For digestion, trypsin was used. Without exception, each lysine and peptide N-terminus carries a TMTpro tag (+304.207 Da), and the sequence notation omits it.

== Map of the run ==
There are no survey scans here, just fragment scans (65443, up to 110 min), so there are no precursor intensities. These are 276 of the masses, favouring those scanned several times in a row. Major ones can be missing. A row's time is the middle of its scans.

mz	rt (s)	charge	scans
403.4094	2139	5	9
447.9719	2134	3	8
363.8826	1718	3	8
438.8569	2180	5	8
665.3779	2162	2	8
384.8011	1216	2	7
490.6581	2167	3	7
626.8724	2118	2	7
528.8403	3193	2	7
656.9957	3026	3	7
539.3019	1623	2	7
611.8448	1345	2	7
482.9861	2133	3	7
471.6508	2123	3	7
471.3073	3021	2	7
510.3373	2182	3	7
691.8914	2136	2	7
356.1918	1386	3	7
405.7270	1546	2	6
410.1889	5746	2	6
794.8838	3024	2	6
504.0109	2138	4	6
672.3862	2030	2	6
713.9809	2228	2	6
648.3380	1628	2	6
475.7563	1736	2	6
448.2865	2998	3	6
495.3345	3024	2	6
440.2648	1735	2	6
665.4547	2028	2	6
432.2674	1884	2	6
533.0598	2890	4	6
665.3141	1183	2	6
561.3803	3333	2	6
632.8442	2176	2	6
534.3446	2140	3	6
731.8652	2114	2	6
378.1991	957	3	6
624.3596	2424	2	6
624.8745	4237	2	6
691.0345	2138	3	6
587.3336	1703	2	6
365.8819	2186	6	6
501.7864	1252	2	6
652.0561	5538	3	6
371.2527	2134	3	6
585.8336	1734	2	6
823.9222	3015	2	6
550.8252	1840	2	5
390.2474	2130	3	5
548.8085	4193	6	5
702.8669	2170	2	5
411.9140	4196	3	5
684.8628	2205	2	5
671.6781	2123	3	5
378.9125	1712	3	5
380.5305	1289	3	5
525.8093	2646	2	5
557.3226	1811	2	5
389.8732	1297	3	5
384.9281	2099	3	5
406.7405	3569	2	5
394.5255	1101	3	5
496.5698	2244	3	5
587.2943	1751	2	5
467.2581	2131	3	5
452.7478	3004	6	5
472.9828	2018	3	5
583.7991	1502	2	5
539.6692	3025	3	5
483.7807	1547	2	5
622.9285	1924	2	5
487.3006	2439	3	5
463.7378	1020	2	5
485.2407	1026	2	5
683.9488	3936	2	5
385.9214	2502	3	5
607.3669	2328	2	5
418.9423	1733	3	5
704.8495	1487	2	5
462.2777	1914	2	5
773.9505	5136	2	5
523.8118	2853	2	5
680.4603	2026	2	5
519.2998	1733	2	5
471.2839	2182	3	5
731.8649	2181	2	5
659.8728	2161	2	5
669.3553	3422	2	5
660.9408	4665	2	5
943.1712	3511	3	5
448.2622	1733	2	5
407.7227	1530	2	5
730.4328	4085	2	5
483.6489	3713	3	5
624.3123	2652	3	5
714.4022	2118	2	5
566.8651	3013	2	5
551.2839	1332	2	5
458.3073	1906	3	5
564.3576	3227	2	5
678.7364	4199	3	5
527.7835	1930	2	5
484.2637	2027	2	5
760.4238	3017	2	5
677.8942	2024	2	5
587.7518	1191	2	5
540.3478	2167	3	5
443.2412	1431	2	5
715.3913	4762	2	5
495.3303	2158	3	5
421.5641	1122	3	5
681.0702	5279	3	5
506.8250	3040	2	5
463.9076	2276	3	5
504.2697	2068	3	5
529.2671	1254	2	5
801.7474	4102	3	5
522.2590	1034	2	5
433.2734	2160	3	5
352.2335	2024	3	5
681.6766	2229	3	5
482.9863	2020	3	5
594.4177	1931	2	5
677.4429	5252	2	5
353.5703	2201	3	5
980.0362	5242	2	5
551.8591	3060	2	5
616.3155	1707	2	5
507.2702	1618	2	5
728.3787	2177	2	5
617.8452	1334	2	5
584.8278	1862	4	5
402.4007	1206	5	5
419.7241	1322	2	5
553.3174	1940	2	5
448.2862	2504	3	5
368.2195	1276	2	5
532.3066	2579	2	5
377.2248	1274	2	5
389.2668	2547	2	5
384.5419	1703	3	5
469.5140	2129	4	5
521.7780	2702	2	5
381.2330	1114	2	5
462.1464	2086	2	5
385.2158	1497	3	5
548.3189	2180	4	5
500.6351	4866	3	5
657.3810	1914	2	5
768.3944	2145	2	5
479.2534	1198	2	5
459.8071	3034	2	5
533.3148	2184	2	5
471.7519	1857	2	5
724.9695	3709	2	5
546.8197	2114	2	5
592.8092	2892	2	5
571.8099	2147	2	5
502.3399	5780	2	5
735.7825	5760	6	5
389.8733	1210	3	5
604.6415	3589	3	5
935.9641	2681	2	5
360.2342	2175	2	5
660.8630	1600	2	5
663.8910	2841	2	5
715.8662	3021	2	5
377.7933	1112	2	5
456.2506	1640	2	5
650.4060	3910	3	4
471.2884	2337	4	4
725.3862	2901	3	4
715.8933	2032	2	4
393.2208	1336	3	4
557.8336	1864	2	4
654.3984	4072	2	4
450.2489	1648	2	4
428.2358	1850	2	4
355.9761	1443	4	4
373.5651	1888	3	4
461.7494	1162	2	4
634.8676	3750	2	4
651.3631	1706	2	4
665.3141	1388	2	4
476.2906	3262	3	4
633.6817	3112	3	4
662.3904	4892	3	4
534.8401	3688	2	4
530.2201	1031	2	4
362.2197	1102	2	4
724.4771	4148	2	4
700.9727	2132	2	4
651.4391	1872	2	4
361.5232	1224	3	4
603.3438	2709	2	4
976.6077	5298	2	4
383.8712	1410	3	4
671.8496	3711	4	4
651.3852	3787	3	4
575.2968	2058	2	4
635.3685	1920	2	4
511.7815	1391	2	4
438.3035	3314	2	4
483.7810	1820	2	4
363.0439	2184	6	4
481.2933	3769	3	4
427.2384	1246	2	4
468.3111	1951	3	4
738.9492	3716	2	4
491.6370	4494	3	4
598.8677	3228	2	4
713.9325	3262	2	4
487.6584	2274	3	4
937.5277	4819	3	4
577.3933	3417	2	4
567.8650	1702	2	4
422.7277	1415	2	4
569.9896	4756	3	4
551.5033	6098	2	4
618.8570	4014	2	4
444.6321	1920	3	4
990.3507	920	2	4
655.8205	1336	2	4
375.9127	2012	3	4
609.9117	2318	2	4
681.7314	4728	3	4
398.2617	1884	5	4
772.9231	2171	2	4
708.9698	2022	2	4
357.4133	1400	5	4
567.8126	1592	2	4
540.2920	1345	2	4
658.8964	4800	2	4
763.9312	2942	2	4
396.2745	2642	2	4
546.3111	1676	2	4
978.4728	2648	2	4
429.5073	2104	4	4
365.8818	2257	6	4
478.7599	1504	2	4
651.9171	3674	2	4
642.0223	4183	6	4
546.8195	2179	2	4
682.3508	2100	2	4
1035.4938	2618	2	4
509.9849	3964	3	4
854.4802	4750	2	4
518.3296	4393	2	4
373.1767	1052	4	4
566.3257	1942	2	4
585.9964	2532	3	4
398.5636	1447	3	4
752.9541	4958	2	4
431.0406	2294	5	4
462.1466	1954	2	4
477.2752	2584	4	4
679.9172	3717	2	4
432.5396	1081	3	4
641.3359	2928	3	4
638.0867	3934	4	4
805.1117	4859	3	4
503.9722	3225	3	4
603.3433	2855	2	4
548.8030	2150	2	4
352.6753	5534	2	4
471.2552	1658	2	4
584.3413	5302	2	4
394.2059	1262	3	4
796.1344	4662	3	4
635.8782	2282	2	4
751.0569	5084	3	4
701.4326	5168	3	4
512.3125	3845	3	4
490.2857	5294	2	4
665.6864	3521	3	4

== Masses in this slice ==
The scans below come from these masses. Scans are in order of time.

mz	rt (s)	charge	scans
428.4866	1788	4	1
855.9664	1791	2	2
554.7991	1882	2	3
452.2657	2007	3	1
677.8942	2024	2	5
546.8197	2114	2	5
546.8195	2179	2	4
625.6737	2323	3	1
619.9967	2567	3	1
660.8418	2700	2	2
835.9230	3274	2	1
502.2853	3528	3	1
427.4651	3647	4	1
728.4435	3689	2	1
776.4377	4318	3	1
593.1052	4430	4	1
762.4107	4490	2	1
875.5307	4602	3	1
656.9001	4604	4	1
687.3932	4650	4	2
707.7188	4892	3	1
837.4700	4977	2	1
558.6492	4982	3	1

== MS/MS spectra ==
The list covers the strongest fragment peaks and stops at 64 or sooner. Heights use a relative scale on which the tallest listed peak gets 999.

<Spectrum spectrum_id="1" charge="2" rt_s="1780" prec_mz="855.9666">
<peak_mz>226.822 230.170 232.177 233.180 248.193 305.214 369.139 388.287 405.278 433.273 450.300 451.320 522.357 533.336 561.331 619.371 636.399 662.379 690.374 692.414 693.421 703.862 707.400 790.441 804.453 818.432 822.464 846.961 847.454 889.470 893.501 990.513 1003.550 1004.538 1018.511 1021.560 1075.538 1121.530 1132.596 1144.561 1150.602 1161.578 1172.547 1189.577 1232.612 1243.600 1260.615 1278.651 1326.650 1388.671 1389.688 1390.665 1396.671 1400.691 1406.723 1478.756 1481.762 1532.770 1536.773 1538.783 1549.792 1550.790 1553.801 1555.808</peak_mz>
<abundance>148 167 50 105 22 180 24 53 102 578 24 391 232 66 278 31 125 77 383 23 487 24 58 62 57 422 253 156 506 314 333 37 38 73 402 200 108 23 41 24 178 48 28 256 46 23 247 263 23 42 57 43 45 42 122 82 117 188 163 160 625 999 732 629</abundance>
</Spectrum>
Interpretation: QQEQAEGNAK
Reliability: secure, 99%
Identified fragments:
- 305.214: intact tag
- 405.278: a1
- 433.273: b1
- 451.320: y1
- 522.357: y2
- 533.336: a2
- 561.331: b2
- 619.371: y3-NH3
- 636.399: y3
- 662.379: a3
- 690.374: b3
- 693.421: y4
- 790.441: a4
- 804.453: y5-H2O
- 818.432: b4
- 822.464: y5
- 846.961: p-H2O²⁺
- 847.454: p-NH3²⁺
- 889.470: b5
- 893.501: y6
- 990.513: a6
- 1003.550: y7-H2O
- 1004.538: y7-NH3
- 1018.511: b6
- 1021.560: y7
- 1075.538: b7
- 1132.596: y8-H2O
- 1150.602: y8
- 1161.578: a8
- 1172.547: b8-NH3
- 1189.577: b8
- 1232.612: a9
- 1260.615: b9
- 1278.651: y9

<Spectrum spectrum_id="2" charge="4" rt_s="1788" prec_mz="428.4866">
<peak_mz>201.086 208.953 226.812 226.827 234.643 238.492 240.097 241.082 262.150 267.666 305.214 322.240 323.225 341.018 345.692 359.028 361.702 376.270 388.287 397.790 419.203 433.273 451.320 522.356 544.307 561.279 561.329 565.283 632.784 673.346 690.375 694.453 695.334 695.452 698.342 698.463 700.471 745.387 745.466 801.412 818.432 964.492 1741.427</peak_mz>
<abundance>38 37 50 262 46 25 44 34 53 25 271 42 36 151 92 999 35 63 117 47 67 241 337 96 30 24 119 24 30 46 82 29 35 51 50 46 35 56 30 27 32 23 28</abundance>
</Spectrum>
The same neutral mass as scan 1, in a different charge state and at about the same time. The peaks in common include that scan's b1, b2, b3, b4, y1 and y2.
Interpretation: QQEQAEGNAK
Reliability: secure, 99%
Identified fragments:
- 305.214: intact tag
- 433.273: b1
- 451.320: y1
- 522.356: y2
- 544.307: b2-NH3
- 561.329: b2
- 673.346: b3-NH3
- 690.375: b3
- 801.412: b4-NH3
- 818.432: b4

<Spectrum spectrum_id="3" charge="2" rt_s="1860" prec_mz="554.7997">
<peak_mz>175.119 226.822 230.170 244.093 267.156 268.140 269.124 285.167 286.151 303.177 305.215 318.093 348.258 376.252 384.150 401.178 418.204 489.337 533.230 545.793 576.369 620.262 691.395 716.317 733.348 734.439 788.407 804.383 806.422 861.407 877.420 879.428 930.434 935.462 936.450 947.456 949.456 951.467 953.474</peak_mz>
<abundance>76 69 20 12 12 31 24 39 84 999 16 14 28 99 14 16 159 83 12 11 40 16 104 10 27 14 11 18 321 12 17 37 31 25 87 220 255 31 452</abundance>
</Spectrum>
Interpretation: ALSDDQR
Reliability: secure, 99%
Identified fragments:
- 175.119: y1
- 244.093: DQ internal
- 285.167: y2-H2O
- 286.151: y2-NH3
- 303.177: y2
- 305.215: intact tag
- 318.093: SDD internal
- 348.258: a1
- 376.252: b1
- 401.178: y3-NH3
- 418.204: y3
- 489.337: b2
- 533.230: y4
- 545.793: p-H2O²⁺
- 576.369: b3
- 620.262: y5
- 691.395: b4
- 716.317: y6-NH3
- 733.348: y6
- 788.407: b5-H2O
- 806.422: b5

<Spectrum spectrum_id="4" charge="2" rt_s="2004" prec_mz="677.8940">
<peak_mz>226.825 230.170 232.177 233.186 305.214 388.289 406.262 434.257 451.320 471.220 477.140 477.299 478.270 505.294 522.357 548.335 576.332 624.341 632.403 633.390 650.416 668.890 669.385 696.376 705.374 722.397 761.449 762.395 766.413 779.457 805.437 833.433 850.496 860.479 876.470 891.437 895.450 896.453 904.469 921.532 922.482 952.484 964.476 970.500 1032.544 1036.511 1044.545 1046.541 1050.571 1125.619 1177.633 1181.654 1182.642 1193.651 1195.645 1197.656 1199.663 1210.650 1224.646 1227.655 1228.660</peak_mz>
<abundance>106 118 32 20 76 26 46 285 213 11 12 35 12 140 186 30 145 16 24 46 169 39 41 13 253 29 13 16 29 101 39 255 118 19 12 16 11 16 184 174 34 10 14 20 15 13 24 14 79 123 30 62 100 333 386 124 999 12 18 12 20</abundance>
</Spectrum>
Interpretation: EAAEQAK
Reliability: secure, 99%
Identified fragments:
- 305.214: intact tag
- 406.262: a1
- 434.257: b1
- 451.320: y1
- 477.299: a2
- 505.294: b2
- 522.357: y2
- 548.335: a3
- 576.332: b3
- 632.403: y3-H2O
- 633.390: y3-NH3
- 650.416: y3
- 668.890: p-H2O²⁺
- 669.385: p-NH3²⁺
- 705.374: b4
- 761.449: y4-H2O
- 779.457: y4
- 805.437: a5
- 833.433: b5
- 850.496: y5
- 876.470: a6
- 904.469: b6
- 921.532: y6

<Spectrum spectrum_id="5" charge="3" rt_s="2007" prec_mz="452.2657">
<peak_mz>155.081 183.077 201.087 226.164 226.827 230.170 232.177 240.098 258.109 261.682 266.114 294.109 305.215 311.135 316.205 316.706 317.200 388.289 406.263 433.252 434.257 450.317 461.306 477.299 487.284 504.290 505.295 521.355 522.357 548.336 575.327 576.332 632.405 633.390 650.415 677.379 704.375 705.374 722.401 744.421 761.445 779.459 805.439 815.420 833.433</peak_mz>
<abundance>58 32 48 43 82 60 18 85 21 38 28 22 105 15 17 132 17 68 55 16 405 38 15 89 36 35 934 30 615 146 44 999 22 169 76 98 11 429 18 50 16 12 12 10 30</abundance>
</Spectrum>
The same neutral mass as scan 4, in a different charge state and at about the same time. Shared peaks include scan 4's b1, b2, b3, b4, b5, y2, y3 and y4.
Interpretation: EAAEQAK
Reliability: secure, 99%
Identified fragments:
- 183.077: AE-H2O internal
- 201.087: AE internal
- 226.164: y1²⁺
- 240.098: EQ-H2O internal
- 258.109: EQ internal
- 261.682: y2²⁺
- 305.215: intact tag
- 317.200: y3-NH3²⁺
- 406.263: a1
- 434.257: b1
- 477.299: a2
- 487.284: b2-H2O
- 505.295: b2
- 522.357: y2
- 548.336: a3
- 576.332: b3
- 632.405: y3-H2O
- 633.390: y3-NH3
- 650.415: y3
- 677.379: a4
- 705.374: b4
- 761.445: y4-H2O
- 779.459: y4
- 805.439: a5
- 815.420: b5-H2O
- 833.433: b5

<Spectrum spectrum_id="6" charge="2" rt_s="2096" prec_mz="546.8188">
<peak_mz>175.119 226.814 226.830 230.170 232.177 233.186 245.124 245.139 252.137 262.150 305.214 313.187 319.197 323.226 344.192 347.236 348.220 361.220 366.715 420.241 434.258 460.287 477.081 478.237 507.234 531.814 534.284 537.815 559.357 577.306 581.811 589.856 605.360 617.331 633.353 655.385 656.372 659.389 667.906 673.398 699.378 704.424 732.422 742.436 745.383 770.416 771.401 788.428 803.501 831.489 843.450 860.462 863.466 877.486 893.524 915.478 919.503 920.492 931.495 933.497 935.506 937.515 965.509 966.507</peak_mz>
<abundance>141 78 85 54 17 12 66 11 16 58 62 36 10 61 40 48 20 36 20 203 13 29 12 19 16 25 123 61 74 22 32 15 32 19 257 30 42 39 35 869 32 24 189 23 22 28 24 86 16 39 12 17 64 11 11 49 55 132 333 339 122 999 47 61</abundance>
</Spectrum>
Interpretation: N[Deamidated]NVVVSR
Reliability: secure, 99%
Identified fragments:
- 175.119: y1
- 245.124: y2-NH3
- 262.150: y2
- 305.214: intact tag
- 313.187: NVV internal
- 344.192: y3-NH3
- 361.220: y3
- 420.241: b1
- 460.287: y4
- 534.284: b2
- 537.815: p-H2O²⁺
- 559.357: y5
- 605.360: a3
- 633.353: b3
- 655.385: y6-H2O
- 656.372: y6-NH3
- 673.398: y6
- 704.424: a4
- 732.422: b4
- 831.489: b5

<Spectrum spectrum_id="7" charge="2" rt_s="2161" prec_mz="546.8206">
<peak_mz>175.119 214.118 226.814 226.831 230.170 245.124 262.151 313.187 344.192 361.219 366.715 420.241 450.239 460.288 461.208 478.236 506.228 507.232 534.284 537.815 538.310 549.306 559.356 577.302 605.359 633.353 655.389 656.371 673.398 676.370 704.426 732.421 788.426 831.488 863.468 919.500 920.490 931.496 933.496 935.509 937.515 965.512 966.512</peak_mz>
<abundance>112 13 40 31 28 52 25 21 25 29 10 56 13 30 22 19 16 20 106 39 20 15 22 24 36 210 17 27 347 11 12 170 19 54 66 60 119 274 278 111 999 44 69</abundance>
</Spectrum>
Same precursor as scan 6. Recurring here: scan 6's b4, b5, y1, y2, y3, y4, y5 and y6.
Interpretation: N[Deamidated]NVVVSR
Reliability: secure, 99%
Identified fragments:
- 175.119: y1
- 245.124: y2-NH3
- 262.151: y2
- 313.187: NVV internal
- 344.192: y3-NH3
- 361.219: y3
- 420.241: b1
- 460.288: y4
- 534.284: b2
- 537.815: p-H2O²⁺
- 538.310: p-NH3²⁺
- 559.356: y5
- 605.359: a3
- 633.353: b3
- 655.389: y6-H2O
- 656.371: y6-NH3
- 673.398: y6
- 704.426: a4
- 732.421: b4
- 831.488: b5

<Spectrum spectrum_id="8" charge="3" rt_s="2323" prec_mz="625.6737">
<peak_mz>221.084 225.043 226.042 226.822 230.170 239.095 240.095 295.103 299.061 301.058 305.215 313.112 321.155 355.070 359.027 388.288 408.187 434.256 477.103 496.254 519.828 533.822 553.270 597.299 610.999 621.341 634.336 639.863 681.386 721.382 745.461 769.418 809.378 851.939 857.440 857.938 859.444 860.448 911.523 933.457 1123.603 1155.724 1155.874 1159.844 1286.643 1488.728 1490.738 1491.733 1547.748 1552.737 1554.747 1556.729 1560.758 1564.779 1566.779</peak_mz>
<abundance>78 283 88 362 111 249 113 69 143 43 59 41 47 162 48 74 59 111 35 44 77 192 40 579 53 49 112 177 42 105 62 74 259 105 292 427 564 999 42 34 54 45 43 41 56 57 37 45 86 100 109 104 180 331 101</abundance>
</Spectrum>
Interpretation: EAQ[Deamidated]KPDTASYR
Reliability: secure, 98%
Identified fragments:
- 305.215: intact tag
- 321.155: y2-NH3
- 408.187: y3-NH3
- 434.256: b1
- 496.254: y4
- 533.822: b4²⁺
- 597.299: y5
- 621.341: y8²⁺
- 634.336: b3
- 639.863: b6²⁺
- 681.386: b7-H2O²⁺
- 721.382: y10²⁺
- 769.418: b9²⁺
- 809.378: y7

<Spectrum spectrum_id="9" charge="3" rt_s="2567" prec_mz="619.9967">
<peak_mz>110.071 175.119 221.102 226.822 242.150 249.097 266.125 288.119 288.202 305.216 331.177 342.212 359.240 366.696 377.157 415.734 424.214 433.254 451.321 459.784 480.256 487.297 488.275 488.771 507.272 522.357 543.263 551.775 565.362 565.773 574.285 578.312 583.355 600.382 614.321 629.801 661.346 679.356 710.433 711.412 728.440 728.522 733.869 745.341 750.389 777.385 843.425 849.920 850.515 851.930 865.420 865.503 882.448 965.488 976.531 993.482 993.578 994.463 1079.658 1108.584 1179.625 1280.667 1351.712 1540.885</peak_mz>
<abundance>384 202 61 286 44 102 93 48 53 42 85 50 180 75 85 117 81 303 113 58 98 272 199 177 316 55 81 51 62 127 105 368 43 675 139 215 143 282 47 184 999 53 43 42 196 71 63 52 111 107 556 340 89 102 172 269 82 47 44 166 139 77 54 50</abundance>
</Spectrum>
Interpretation: SDATADQHQLQALR
Reliability: secure, 99%
Identified fragments:
- 110.071: H immonium
- 175.119: y1
- 242.150: QL internal
- 266.125: QH internal
- 288.119: DAT internal
- 288.202: y2
- 305.216: intact tag
- 342.212: y3-NH3
- 359.240: y3
- 433.254: y7²⁺
- 487.297: y4
- 488.771: y8-NH3²⁺
- 507.272: b2
- 565.773: b8²⁺
- 578.312: b3
- 583.355: y5-NH3
- 600.382: y5
- 614.321: p-NH3³⁺
- 629.801: b9²⁺
- 661.346: b4-H2O
- 679.356: b4
- 711.412: y6-NH3
- 728.440: y6
- 733.869: y13²⁺
- 750.389: b5
- 777.385: b12-NH3²⁺
- 865.420: b6
- 865.503: y7
- 965.488: a7
- 976.531: y8-NH3
- 993.482: b7
- 1108.584: y9
- 1179.625: y10
- 1280.667: y11
- 1351.712: y12

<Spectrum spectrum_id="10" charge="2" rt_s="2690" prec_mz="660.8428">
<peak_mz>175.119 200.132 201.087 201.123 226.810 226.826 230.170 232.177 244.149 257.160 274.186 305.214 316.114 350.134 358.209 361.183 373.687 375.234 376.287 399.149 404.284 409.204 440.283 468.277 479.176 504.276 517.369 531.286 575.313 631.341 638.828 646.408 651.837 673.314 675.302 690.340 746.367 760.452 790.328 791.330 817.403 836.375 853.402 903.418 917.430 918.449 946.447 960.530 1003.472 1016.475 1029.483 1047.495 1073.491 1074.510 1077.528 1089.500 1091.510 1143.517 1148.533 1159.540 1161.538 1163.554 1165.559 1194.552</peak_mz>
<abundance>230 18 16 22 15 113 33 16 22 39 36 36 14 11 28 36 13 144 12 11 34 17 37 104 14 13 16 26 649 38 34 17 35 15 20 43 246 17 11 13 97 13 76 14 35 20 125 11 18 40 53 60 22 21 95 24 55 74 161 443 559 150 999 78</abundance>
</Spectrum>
Interpretation: YYDAETVR
Reliability: secure, 99%
Identified fragments:
- 175.119: y1
- 257.160: y2-NH3
- 274.186: y2
- 305.214: intact tag
- 316.114: DAE internal
- 350.134: YDA internal
- 358.209: y3-NH3
- 375.234: y3
- 440.283: a1
- 468.277: b1
- 479.176: YDAE internal
- 504.276: y4
- 575.313: y5
- 631.341: b2
- 651.837: p-H2O²⁺
- 673.314: y6-NH3
- 690.340: y6
- 746.367: b3
- 817.403: b4
- 836.375: y7-NH3
- 853.402: y7
- 918.449: a5
- 946.447: b5
- 1029.483: b6-H2O
- 1047.495: b6

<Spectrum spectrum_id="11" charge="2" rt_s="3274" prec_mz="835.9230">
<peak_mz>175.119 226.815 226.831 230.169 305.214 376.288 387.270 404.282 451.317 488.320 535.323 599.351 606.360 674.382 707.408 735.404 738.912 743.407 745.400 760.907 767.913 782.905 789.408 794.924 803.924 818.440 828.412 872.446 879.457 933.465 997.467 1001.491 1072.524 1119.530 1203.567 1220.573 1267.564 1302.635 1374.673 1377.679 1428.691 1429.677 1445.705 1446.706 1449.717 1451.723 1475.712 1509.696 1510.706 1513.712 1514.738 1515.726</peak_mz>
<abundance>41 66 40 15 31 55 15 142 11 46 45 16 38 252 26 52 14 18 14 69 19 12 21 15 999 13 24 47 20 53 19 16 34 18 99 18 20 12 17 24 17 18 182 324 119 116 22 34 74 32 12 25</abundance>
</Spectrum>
Interpretation: VMAEM[Oxidation]DGETIVR
Reliability: secure, 99%
Identified fragments:
- 175.119: y1
- 305.214: intact tag
- 376.288: a1
- 387.270: y3
- 404.282: b1
- 488.320: y4
- 535.323: b2
- 599.351: y5-H2O
- 606.360: b3
- 674.382: y6
- 707.408: a4
- 735.404: b4
- 789.408: y7
- 803.924: p-CH4SO²⁺
- 818.440: b5-CH4SO
- 872.446: y8-CH4SO
- 933.465: b6-CH4SO
- 997.467: b6
- 1001.491: y9-CH4SO
- 1072.524: y10-CH4SO
- 1119.530: b8-CH4SO
- 1203.567: y11-CH4SO
- 1220.573: b9-CH4SO
- 1267.564: y11

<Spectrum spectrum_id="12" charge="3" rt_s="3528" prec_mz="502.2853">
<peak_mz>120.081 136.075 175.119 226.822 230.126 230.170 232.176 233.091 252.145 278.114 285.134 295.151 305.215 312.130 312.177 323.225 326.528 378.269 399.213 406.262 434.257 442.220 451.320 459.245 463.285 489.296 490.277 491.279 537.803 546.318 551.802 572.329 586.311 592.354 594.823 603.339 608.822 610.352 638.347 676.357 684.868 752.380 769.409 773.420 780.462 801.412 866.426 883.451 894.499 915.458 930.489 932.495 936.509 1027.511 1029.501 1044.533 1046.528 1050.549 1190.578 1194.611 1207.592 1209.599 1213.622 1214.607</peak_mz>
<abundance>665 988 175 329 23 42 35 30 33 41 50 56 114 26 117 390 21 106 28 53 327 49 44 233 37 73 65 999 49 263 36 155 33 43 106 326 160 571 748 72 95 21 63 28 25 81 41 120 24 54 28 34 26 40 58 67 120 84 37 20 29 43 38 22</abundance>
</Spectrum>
Interpretation: no reliable match

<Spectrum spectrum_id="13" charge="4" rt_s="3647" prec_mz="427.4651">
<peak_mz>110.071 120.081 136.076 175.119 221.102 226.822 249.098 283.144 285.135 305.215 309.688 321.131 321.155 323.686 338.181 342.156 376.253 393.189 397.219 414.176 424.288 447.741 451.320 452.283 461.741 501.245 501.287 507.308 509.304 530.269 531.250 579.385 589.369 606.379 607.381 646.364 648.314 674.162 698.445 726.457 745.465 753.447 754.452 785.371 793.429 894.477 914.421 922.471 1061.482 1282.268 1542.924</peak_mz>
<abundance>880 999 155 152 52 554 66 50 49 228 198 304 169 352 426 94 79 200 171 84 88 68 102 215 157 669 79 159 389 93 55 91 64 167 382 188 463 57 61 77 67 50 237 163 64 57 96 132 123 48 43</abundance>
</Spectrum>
Interpretation: FGHFEHFYYR
Reliability: secure, 99%
Identified fragments:
- 110.071: H immonium
- 120.081: F immonium
- 136.076: Y immonium
- 175.119: y1
- 285.135: HF internal
- 305.215: intact tag
- 321.155: y2-NH3
- 323.686: b3²⁺
- 338.181: y2
- 342.156: GHF internal
- 393.189: y5²⁺
- 397.219: b4²⁺
- 414.176: HFE internal
- 424.288: a1
- 452.283: b1
- 461.741: b5²⁺
- 501.245: y3
- 509.304: b2
- 530.269: b6²⁺
- 531.250: y7²⁺
- 646.364: b3
- 648.314: y4
- 785.371: y5
- 793.429: b4
- 894.477: a5
- 914.421: y6
- 922.471: b5
- 1061.482: y7

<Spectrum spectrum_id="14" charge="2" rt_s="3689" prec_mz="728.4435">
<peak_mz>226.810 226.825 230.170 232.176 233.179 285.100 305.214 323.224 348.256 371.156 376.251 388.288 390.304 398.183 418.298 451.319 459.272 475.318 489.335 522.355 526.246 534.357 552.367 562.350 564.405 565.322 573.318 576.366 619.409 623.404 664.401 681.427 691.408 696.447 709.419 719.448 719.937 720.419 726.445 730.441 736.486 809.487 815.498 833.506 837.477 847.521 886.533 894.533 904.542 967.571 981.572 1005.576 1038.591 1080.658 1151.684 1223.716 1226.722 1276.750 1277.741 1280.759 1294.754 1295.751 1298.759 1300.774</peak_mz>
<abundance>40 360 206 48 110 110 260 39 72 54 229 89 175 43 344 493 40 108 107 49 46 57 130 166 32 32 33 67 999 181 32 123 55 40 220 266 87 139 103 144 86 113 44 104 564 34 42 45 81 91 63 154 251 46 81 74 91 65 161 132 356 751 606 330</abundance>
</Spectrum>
Interpretation: IGSFQPAK
Reliability: secure, 99%
Identified fragments:
- 305.214: intact tag
- 390.304: a1
- 418.298: b1
- 451.319: y1
- 475.318: b2
- 522.355: y2
- 534.357: a3
- 562.350: b3
- 619.409: y3
- 681.427: a4
- 691.408: b4-H2O
- 709.419: b4
- 719.937: p-NH3²⁺
- 730.441: y4-NH3
- 809.487: a5
- 837.477: b5
- 894.533: y5
- 981.572: y6
- 1005.576: b7
- 1038.591: y7

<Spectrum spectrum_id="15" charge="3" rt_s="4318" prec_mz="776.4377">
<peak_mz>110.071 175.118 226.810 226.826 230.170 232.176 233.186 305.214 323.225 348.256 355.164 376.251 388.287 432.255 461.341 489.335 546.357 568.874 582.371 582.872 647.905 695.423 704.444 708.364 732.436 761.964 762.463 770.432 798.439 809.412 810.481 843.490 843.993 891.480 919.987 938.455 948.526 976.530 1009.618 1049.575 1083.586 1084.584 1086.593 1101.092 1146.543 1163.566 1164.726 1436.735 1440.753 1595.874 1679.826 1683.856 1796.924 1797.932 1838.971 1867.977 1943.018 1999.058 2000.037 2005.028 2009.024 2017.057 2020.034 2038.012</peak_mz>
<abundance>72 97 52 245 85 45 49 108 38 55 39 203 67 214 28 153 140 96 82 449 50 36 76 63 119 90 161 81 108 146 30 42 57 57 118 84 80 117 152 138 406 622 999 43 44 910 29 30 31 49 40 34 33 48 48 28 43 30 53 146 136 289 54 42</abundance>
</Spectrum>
Interpretation: ALGWKPQETFESGIR
Reliability: secure, 99%
Identified fragments:
- 175.118: y1
- 305.214: intact tag
- 348.256: a1
- 376.251: b1
- 432.255: y4
- 461.341: a2
- 489.335: b2
- 546.357: b3
- 582.872: b5²⁺
- 695.423: b7²⁺
- 704.444: a4
- 708.364: y6
- 732.436: b4
- 770.432: p-H2O³⁺
- 798.439: y11²⁺
- 809.412: y7
- 810.481: b9²⁺
- 891.480: y12²⁺
- 919.987: y13²⁺
- 938.455: y8
- 948.526: b11²⁺
- 976.530: y14²⁺
- 1146.543: y10-NH3
- 1163.566: y10
- 1164.726: b5
- 1595.874: y11
- 1838.971: y13

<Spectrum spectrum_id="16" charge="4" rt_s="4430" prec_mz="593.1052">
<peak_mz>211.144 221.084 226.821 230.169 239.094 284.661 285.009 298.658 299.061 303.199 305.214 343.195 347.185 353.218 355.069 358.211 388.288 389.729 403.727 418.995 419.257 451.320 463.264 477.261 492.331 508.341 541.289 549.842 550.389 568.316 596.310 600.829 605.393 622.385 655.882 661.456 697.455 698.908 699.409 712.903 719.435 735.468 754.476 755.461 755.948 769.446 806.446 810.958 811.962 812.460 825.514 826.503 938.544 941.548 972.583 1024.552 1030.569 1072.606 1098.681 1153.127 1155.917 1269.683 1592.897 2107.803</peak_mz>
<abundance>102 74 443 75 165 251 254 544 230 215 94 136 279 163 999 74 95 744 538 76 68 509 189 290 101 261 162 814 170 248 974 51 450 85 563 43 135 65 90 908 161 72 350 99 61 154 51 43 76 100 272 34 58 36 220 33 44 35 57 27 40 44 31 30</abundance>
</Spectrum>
Interpretation: KVFDPDNIINPGK
Reliability: secure, 99%
Identified fragments:
- 303.199: y3²⁺
- 305.214: intact tag
- 451.320: y1
- 492.331: b3²⁺
- 508.341: y2
- 549.842: b4²⁺
- 605.393: y3
- 655.882: b6²⁺
- 712.903: b7²⁺
- 719.435: y4
- 769.446: b8²⁺
- 1098.681: b4

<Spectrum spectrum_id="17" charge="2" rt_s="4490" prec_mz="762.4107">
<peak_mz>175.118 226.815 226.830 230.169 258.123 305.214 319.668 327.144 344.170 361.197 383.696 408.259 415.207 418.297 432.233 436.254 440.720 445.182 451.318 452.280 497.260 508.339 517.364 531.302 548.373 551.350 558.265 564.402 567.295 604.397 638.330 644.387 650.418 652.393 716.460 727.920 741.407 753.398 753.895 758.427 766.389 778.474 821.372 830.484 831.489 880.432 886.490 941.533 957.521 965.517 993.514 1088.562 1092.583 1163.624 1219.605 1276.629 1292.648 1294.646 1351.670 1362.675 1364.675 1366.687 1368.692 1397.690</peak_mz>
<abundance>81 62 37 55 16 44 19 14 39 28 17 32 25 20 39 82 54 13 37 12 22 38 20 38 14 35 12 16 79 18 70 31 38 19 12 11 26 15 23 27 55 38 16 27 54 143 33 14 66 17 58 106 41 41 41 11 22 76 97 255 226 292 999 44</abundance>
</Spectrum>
Interpretation: MMAQNIVAWR
Reliability: secure, 99%
Identified fragments:
- 175.118: y1
- 305.214: intact tag
- 344.170: y2-NH3
- 361.197: y2
- 408.259: a1
- 415.207: y3-NH3
- 432.233: y3
- 436.254: b1
- 445.182: MAQN internal
- 531.302: y4
- 567.295: b2
- 638.330: b3
- 644.387: y5
- 741.407: y6-NH3
- 753.398: p-H2O²⁺
- 753.895: p-NH3²⁺
- 758.427: y6
- 766.389: b4
- 880.432: b5
- 886.490: y7
- 957.521: y8
- 965.517: a6
- 993.514: b6
- 1088.562: y9
- 1092.583: b7
- 1163.624: b8

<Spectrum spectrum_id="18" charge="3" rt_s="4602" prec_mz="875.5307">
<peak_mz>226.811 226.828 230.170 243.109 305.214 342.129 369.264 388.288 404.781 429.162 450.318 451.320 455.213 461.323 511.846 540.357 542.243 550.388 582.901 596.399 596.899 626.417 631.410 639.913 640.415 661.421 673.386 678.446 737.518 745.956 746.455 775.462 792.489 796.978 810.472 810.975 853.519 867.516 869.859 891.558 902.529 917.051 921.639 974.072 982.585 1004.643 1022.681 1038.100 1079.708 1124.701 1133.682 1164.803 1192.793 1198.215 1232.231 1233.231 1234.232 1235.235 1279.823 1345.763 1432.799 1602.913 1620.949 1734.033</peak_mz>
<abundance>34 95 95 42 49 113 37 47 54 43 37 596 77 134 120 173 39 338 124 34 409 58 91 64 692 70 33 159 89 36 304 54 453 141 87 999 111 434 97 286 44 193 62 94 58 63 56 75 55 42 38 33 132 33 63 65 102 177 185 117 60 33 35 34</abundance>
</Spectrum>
Interpretation: KALTGLSPDEIVNQVK
Reliability: secure, 99%
Identified fragments:
- 243.109: NQ internal
- 305.214: intact tag
- 342.129: PDE internal
- 369.264: b1²⁺
- 404.781: b2²⁺
- 429.162: SPDE internal
- 451.320: y1
- 455.213: PDEI internal
- 461.323: b3²⁺
- 511.846: b4²⁺
- 540.357: b5²⁺
- 550.388: y2
- 596.899: b6²⁺
- 631.410: b7-H2O²⁺
- 640.415: b7²⁺
- 661.421: y3-NH3
- 673.386: y9²⁺
- 678.446: y3
- 737.518: b1
- 746.455: b9²⁺
- 775.462: y4-NH3
- 792.489: y4
- 810.975: b10²⁺
- 867.516: b11²⁺
- 869.859: p-NH3³⁺
- 891.558: y5
- 917.051: b12²⁺
- 921.639: b3
- 974.072: b13²⁺
- 1004.643: y6
- 1022.681: b4
- 1038.100: b14²⁺
- 1079.708: b5
- 1133.682: y7
- 1164.803: a6
- 1192.793: b6
- 1279.823: b7
- 1345.763: y9
- 1432.799: y10
- 1602.913: y12
- 1620.949: b10
- 1734.033: b11

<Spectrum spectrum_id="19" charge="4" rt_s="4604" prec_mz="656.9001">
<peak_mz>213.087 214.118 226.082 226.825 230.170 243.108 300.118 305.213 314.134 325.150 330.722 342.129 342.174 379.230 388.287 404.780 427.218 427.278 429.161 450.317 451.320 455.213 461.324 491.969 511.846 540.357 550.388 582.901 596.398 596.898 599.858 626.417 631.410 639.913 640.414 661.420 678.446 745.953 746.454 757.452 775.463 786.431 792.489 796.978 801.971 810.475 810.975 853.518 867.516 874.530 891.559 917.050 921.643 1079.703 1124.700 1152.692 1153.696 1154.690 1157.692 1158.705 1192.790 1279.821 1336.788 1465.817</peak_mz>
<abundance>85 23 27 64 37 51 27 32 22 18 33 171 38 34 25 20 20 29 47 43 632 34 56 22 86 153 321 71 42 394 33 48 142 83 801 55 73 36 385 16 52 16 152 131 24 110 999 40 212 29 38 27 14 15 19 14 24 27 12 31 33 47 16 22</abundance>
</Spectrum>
Same neutral mass as scan 18, in a different charge state and at about the same time. The peaks in common include scan 18's b10²⁺, b11²⁺, b12²⁺, y1, y2, y3, y4 and y5.
Interpretation: KALTGLSPDEIVNQVK
Reliability: secure, 99%
Identified fragments:
- 213.087: PD internal
- 214.118: VN internal
- 243.108: NQ internal
- 300.118: SPD internal
- 305.213: intact tag
- 342.129: PDE internal
- 342.174: VNQ internal
- 404.780: b2²⁺
- 429.161: SPDE internal
- 451.320: y1
- 455.213: PDEI internal
- 461.324: b3²⁺
- 511.846: b4²⁺
- 540.357: b5²⁺
- 550.388: y2
- 596.898: b6²⁺
- 631.410: b7-H2O²⁺
- 640.414: b7²⁺
- 661.420: y3-NH3
- 678.446: y3
- 746.454: b9²⁺
- 775.463: y4-NH3
- 792.489: y4
- 801.971: b10-H2O²⁺
- 810.975: b10²⁺
- 867.516: b11²⁺
- 874.530: y5-NH3
- 891.559: y5
- 917.050: b12²⁺
- 921.643: b3
- 1079.703: b5
- 1192.790: b6
- 1279.821: b7

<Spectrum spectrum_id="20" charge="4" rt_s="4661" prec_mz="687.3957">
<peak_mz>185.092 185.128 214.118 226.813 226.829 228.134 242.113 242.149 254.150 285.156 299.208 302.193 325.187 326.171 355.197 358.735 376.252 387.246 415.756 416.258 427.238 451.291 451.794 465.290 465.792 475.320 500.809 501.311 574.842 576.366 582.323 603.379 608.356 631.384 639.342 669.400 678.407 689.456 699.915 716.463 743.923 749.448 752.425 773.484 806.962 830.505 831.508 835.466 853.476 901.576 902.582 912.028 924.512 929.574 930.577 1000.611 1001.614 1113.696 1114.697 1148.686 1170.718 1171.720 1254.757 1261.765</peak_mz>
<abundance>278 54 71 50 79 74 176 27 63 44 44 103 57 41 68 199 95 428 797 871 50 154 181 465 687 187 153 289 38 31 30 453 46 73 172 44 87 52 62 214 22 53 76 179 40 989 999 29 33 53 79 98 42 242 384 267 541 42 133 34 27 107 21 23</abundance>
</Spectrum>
Interpretation: NYGITAPIDVHLMVKPVDR
Reliability: probable, 90%
Identified fragments:
- 500.809: y6-NH3²⁺
- 574.842: y7²⁺
- 582.323: b2
- 608.356: y13³⁺
- 631.384: y8²⁺
- 639.342: b3
- 699.915: y9²⁺
- 749.448: y10²⁺
- 752.425: b4
- 806.962: y11²⁺
- 835.466: b5-H2O
- 853.476: b5
- 912.028: y13²⁺
- 924.512: b6
- 1000.611: y6-NH3
- 1148.686: y7
- 1261.765: y8

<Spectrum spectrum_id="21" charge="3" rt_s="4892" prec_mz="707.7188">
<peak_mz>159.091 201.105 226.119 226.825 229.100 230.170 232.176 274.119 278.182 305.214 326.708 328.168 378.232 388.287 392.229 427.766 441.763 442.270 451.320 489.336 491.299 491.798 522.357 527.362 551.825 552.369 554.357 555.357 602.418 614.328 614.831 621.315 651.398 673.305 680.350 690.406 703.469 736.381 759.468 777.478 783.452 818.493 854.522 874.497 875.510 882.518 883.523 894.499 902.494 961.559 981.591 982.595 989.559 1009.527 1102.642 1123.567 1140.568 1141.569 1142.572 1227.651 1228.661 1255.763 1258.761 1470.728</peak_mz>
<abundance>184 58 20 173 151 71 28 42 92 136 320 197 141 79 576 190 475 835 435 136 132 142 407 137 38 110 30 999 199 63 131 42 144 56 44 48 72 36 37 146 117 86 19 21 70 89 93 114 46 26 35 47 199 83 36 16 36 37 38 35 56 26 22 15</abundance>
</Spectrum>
Interpretation: HIPMVVMDWGEAK
Reliability: secure, 99%
Identified fragments:
- 159.091: W immonium
- 201.105: PM-CO internal
- 229.100: PM internal
- 278.182: b2²⁺
- 305.214: intact tag
- 326.708: b3²⁺
- 328.168: PMV internal
- 392.229: b4²⁺
- 441.763: b5²⁺
- 442.270: b1
- 451.320: y1
- 491.299: b6²⁺
- 491.798: b6²⁺ iso1
- 522.357: y2
- 527.362: a2
- 555.357: b2
- 614.328: b8²⁺
- 651.398: y3
- 673.305: PMVVMD internal
- 690.406: y4-H2O
- 783.452: b4
- 854.522: a5
- 882.518: b5
- 883.523: b5 iso1
- 894.499: y5
- 981.591: b6
- 1009.527: y6
- 1140.568: y7
- 1141.569: y7 iso1
- 1142.572: y7 iso2
- 1227.651: b8

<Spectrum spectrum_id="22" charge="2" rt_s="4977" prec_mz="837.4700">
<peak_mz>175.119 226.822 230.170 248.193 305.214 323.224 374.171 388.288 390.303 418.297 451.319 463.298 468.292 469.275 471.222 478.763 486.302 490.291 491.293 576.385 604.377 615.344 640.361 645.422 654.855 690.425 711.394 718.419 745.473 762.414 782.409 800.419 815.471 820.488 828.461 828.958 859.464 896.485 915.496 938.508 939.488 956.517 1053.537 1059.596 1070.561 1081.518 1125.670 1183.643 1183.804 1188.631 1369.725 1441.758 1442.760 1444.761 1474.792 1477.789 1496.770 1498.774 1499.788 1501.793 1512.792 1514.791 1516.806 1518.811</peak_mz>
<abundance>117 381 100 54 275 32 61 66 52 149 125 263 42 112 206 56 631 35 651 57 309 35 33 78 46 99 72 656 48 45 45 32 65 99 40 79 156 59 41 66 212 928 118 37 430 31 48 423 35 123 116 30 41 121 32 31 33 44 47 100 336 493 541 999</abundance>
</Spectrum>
Interpretation: WINPPFEPTIR
Reliability: secure, 99%
Identified fragments:
- 175.119: y1
- 305.214: intact tag
- 374.171: PFE internal
- 463.298: a1
- 468.292: y4-H2O
- 469.275: y4-NH3
- 471.222: PPFE internal
- 478.763: y8²⁺
- 486.302: y4
- 491.293: b1
- 576.385: a2
- 604.377: b2
- 615.344: y5
- 690.425: a3
- 718.419: b3
- 762.414: y6
- 815.471: b4
- 828.461: p-H2O²⁺
- 828.958: p-NH3²⁺
- 859.464: y7
- 938.508: y8-H2O
- 939.488: y8-NH3
- 956.517: y8
- 1053.537: y9-NH3
- 1059.596: b6
- 1070.561: y9
- 1183.643: y10
- 1188.631: b7

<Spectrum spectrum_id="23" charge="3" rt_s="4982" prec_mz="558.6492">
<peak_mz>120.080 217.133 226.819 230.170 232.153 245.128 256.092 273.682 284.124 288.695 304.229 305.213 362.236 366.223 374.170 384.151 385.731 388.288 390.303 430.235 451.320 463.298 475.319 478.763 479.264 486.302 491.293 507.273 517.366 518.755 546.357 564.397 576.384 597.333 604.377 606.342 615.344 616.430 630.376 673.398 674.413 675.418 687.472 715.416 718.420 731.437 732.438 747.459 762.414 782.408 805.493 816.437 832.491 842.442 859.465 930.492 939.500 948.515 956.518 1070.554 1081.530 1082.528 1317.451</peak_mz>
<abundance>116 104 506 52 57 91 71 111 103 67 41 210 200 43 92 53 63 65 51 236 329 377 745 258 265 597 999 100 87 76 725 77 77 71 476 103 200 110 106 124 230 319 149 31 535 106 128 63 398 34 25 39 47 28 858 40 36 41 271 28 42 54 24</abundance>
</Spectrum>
Same neutral mass as scan 22, in a different charge state and at about the same time. The peaks in common include that scan's b3, y4, y5, y6, y7, y8, y8²⁺ and y9.
Interpretation: WINPPFEPTIR
Reliability: secure, 99%
Identified fragments:
- 120.080: F immonium
- 217.133: PF-CO internal
- 245.128: PF internal
- 305.213: intact tag
- 374.170: PFE internal
- 430.235: y7²⁺
- 463.298: a1
- 478.763: y8²⁺
- 479.264: y8²⁺ iso1
- 486.302: y4
- 491.293: b1
- 576.384: a2
- 597.333: y5-H2O
- 604.377: b2
- 615.344: y5
- 718.420: b3
- 762.414: y6
- 842.442: y7-NH3
- 859.465: y7
- 939.500: y8-NH3
- 956.518: y8
- 1070.554: y9

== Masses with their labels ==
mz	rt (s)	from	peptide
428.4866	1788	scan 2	QQEQAEGNAK
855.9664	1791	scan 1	QQEQAEGNAK
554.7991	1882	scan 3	ALSDDQR
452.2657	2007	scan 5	EAAEQAK
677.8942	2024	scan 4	EAAEQAK
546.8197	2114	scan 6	N[Deamidated]NVVVSR
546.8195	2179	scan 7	N[Deamidated]NVVVSR
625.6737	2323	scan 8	EAQ[Deamidated]KPDTASYR
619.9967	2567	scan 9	SDATADQHQLQALR
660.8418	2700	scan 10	YYDAETVR
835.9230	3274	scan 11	VMAEM[Oxidation]DGETIVR
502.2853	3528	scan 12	no label
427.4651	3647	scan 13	FGHFEHFYYR
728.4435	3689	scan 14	IGSFQPAK
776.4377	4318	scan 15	ALGWKPQETFESGIR
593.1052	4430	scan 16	KVFDPDNIINPGK
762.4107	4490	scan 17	MMAQNIVAWR
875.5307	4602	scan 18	KALTGLSPDEIVNQVK
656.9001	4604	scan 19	KALTGLSPDEIVNQVK
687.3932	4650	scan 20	NYGITAPIDVHLMVKPVDR
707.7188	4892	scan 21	HIPMVVMDWGEAK
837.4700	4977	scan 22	WINPPFEPTIR
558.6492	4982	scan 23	WINPPFEPTIR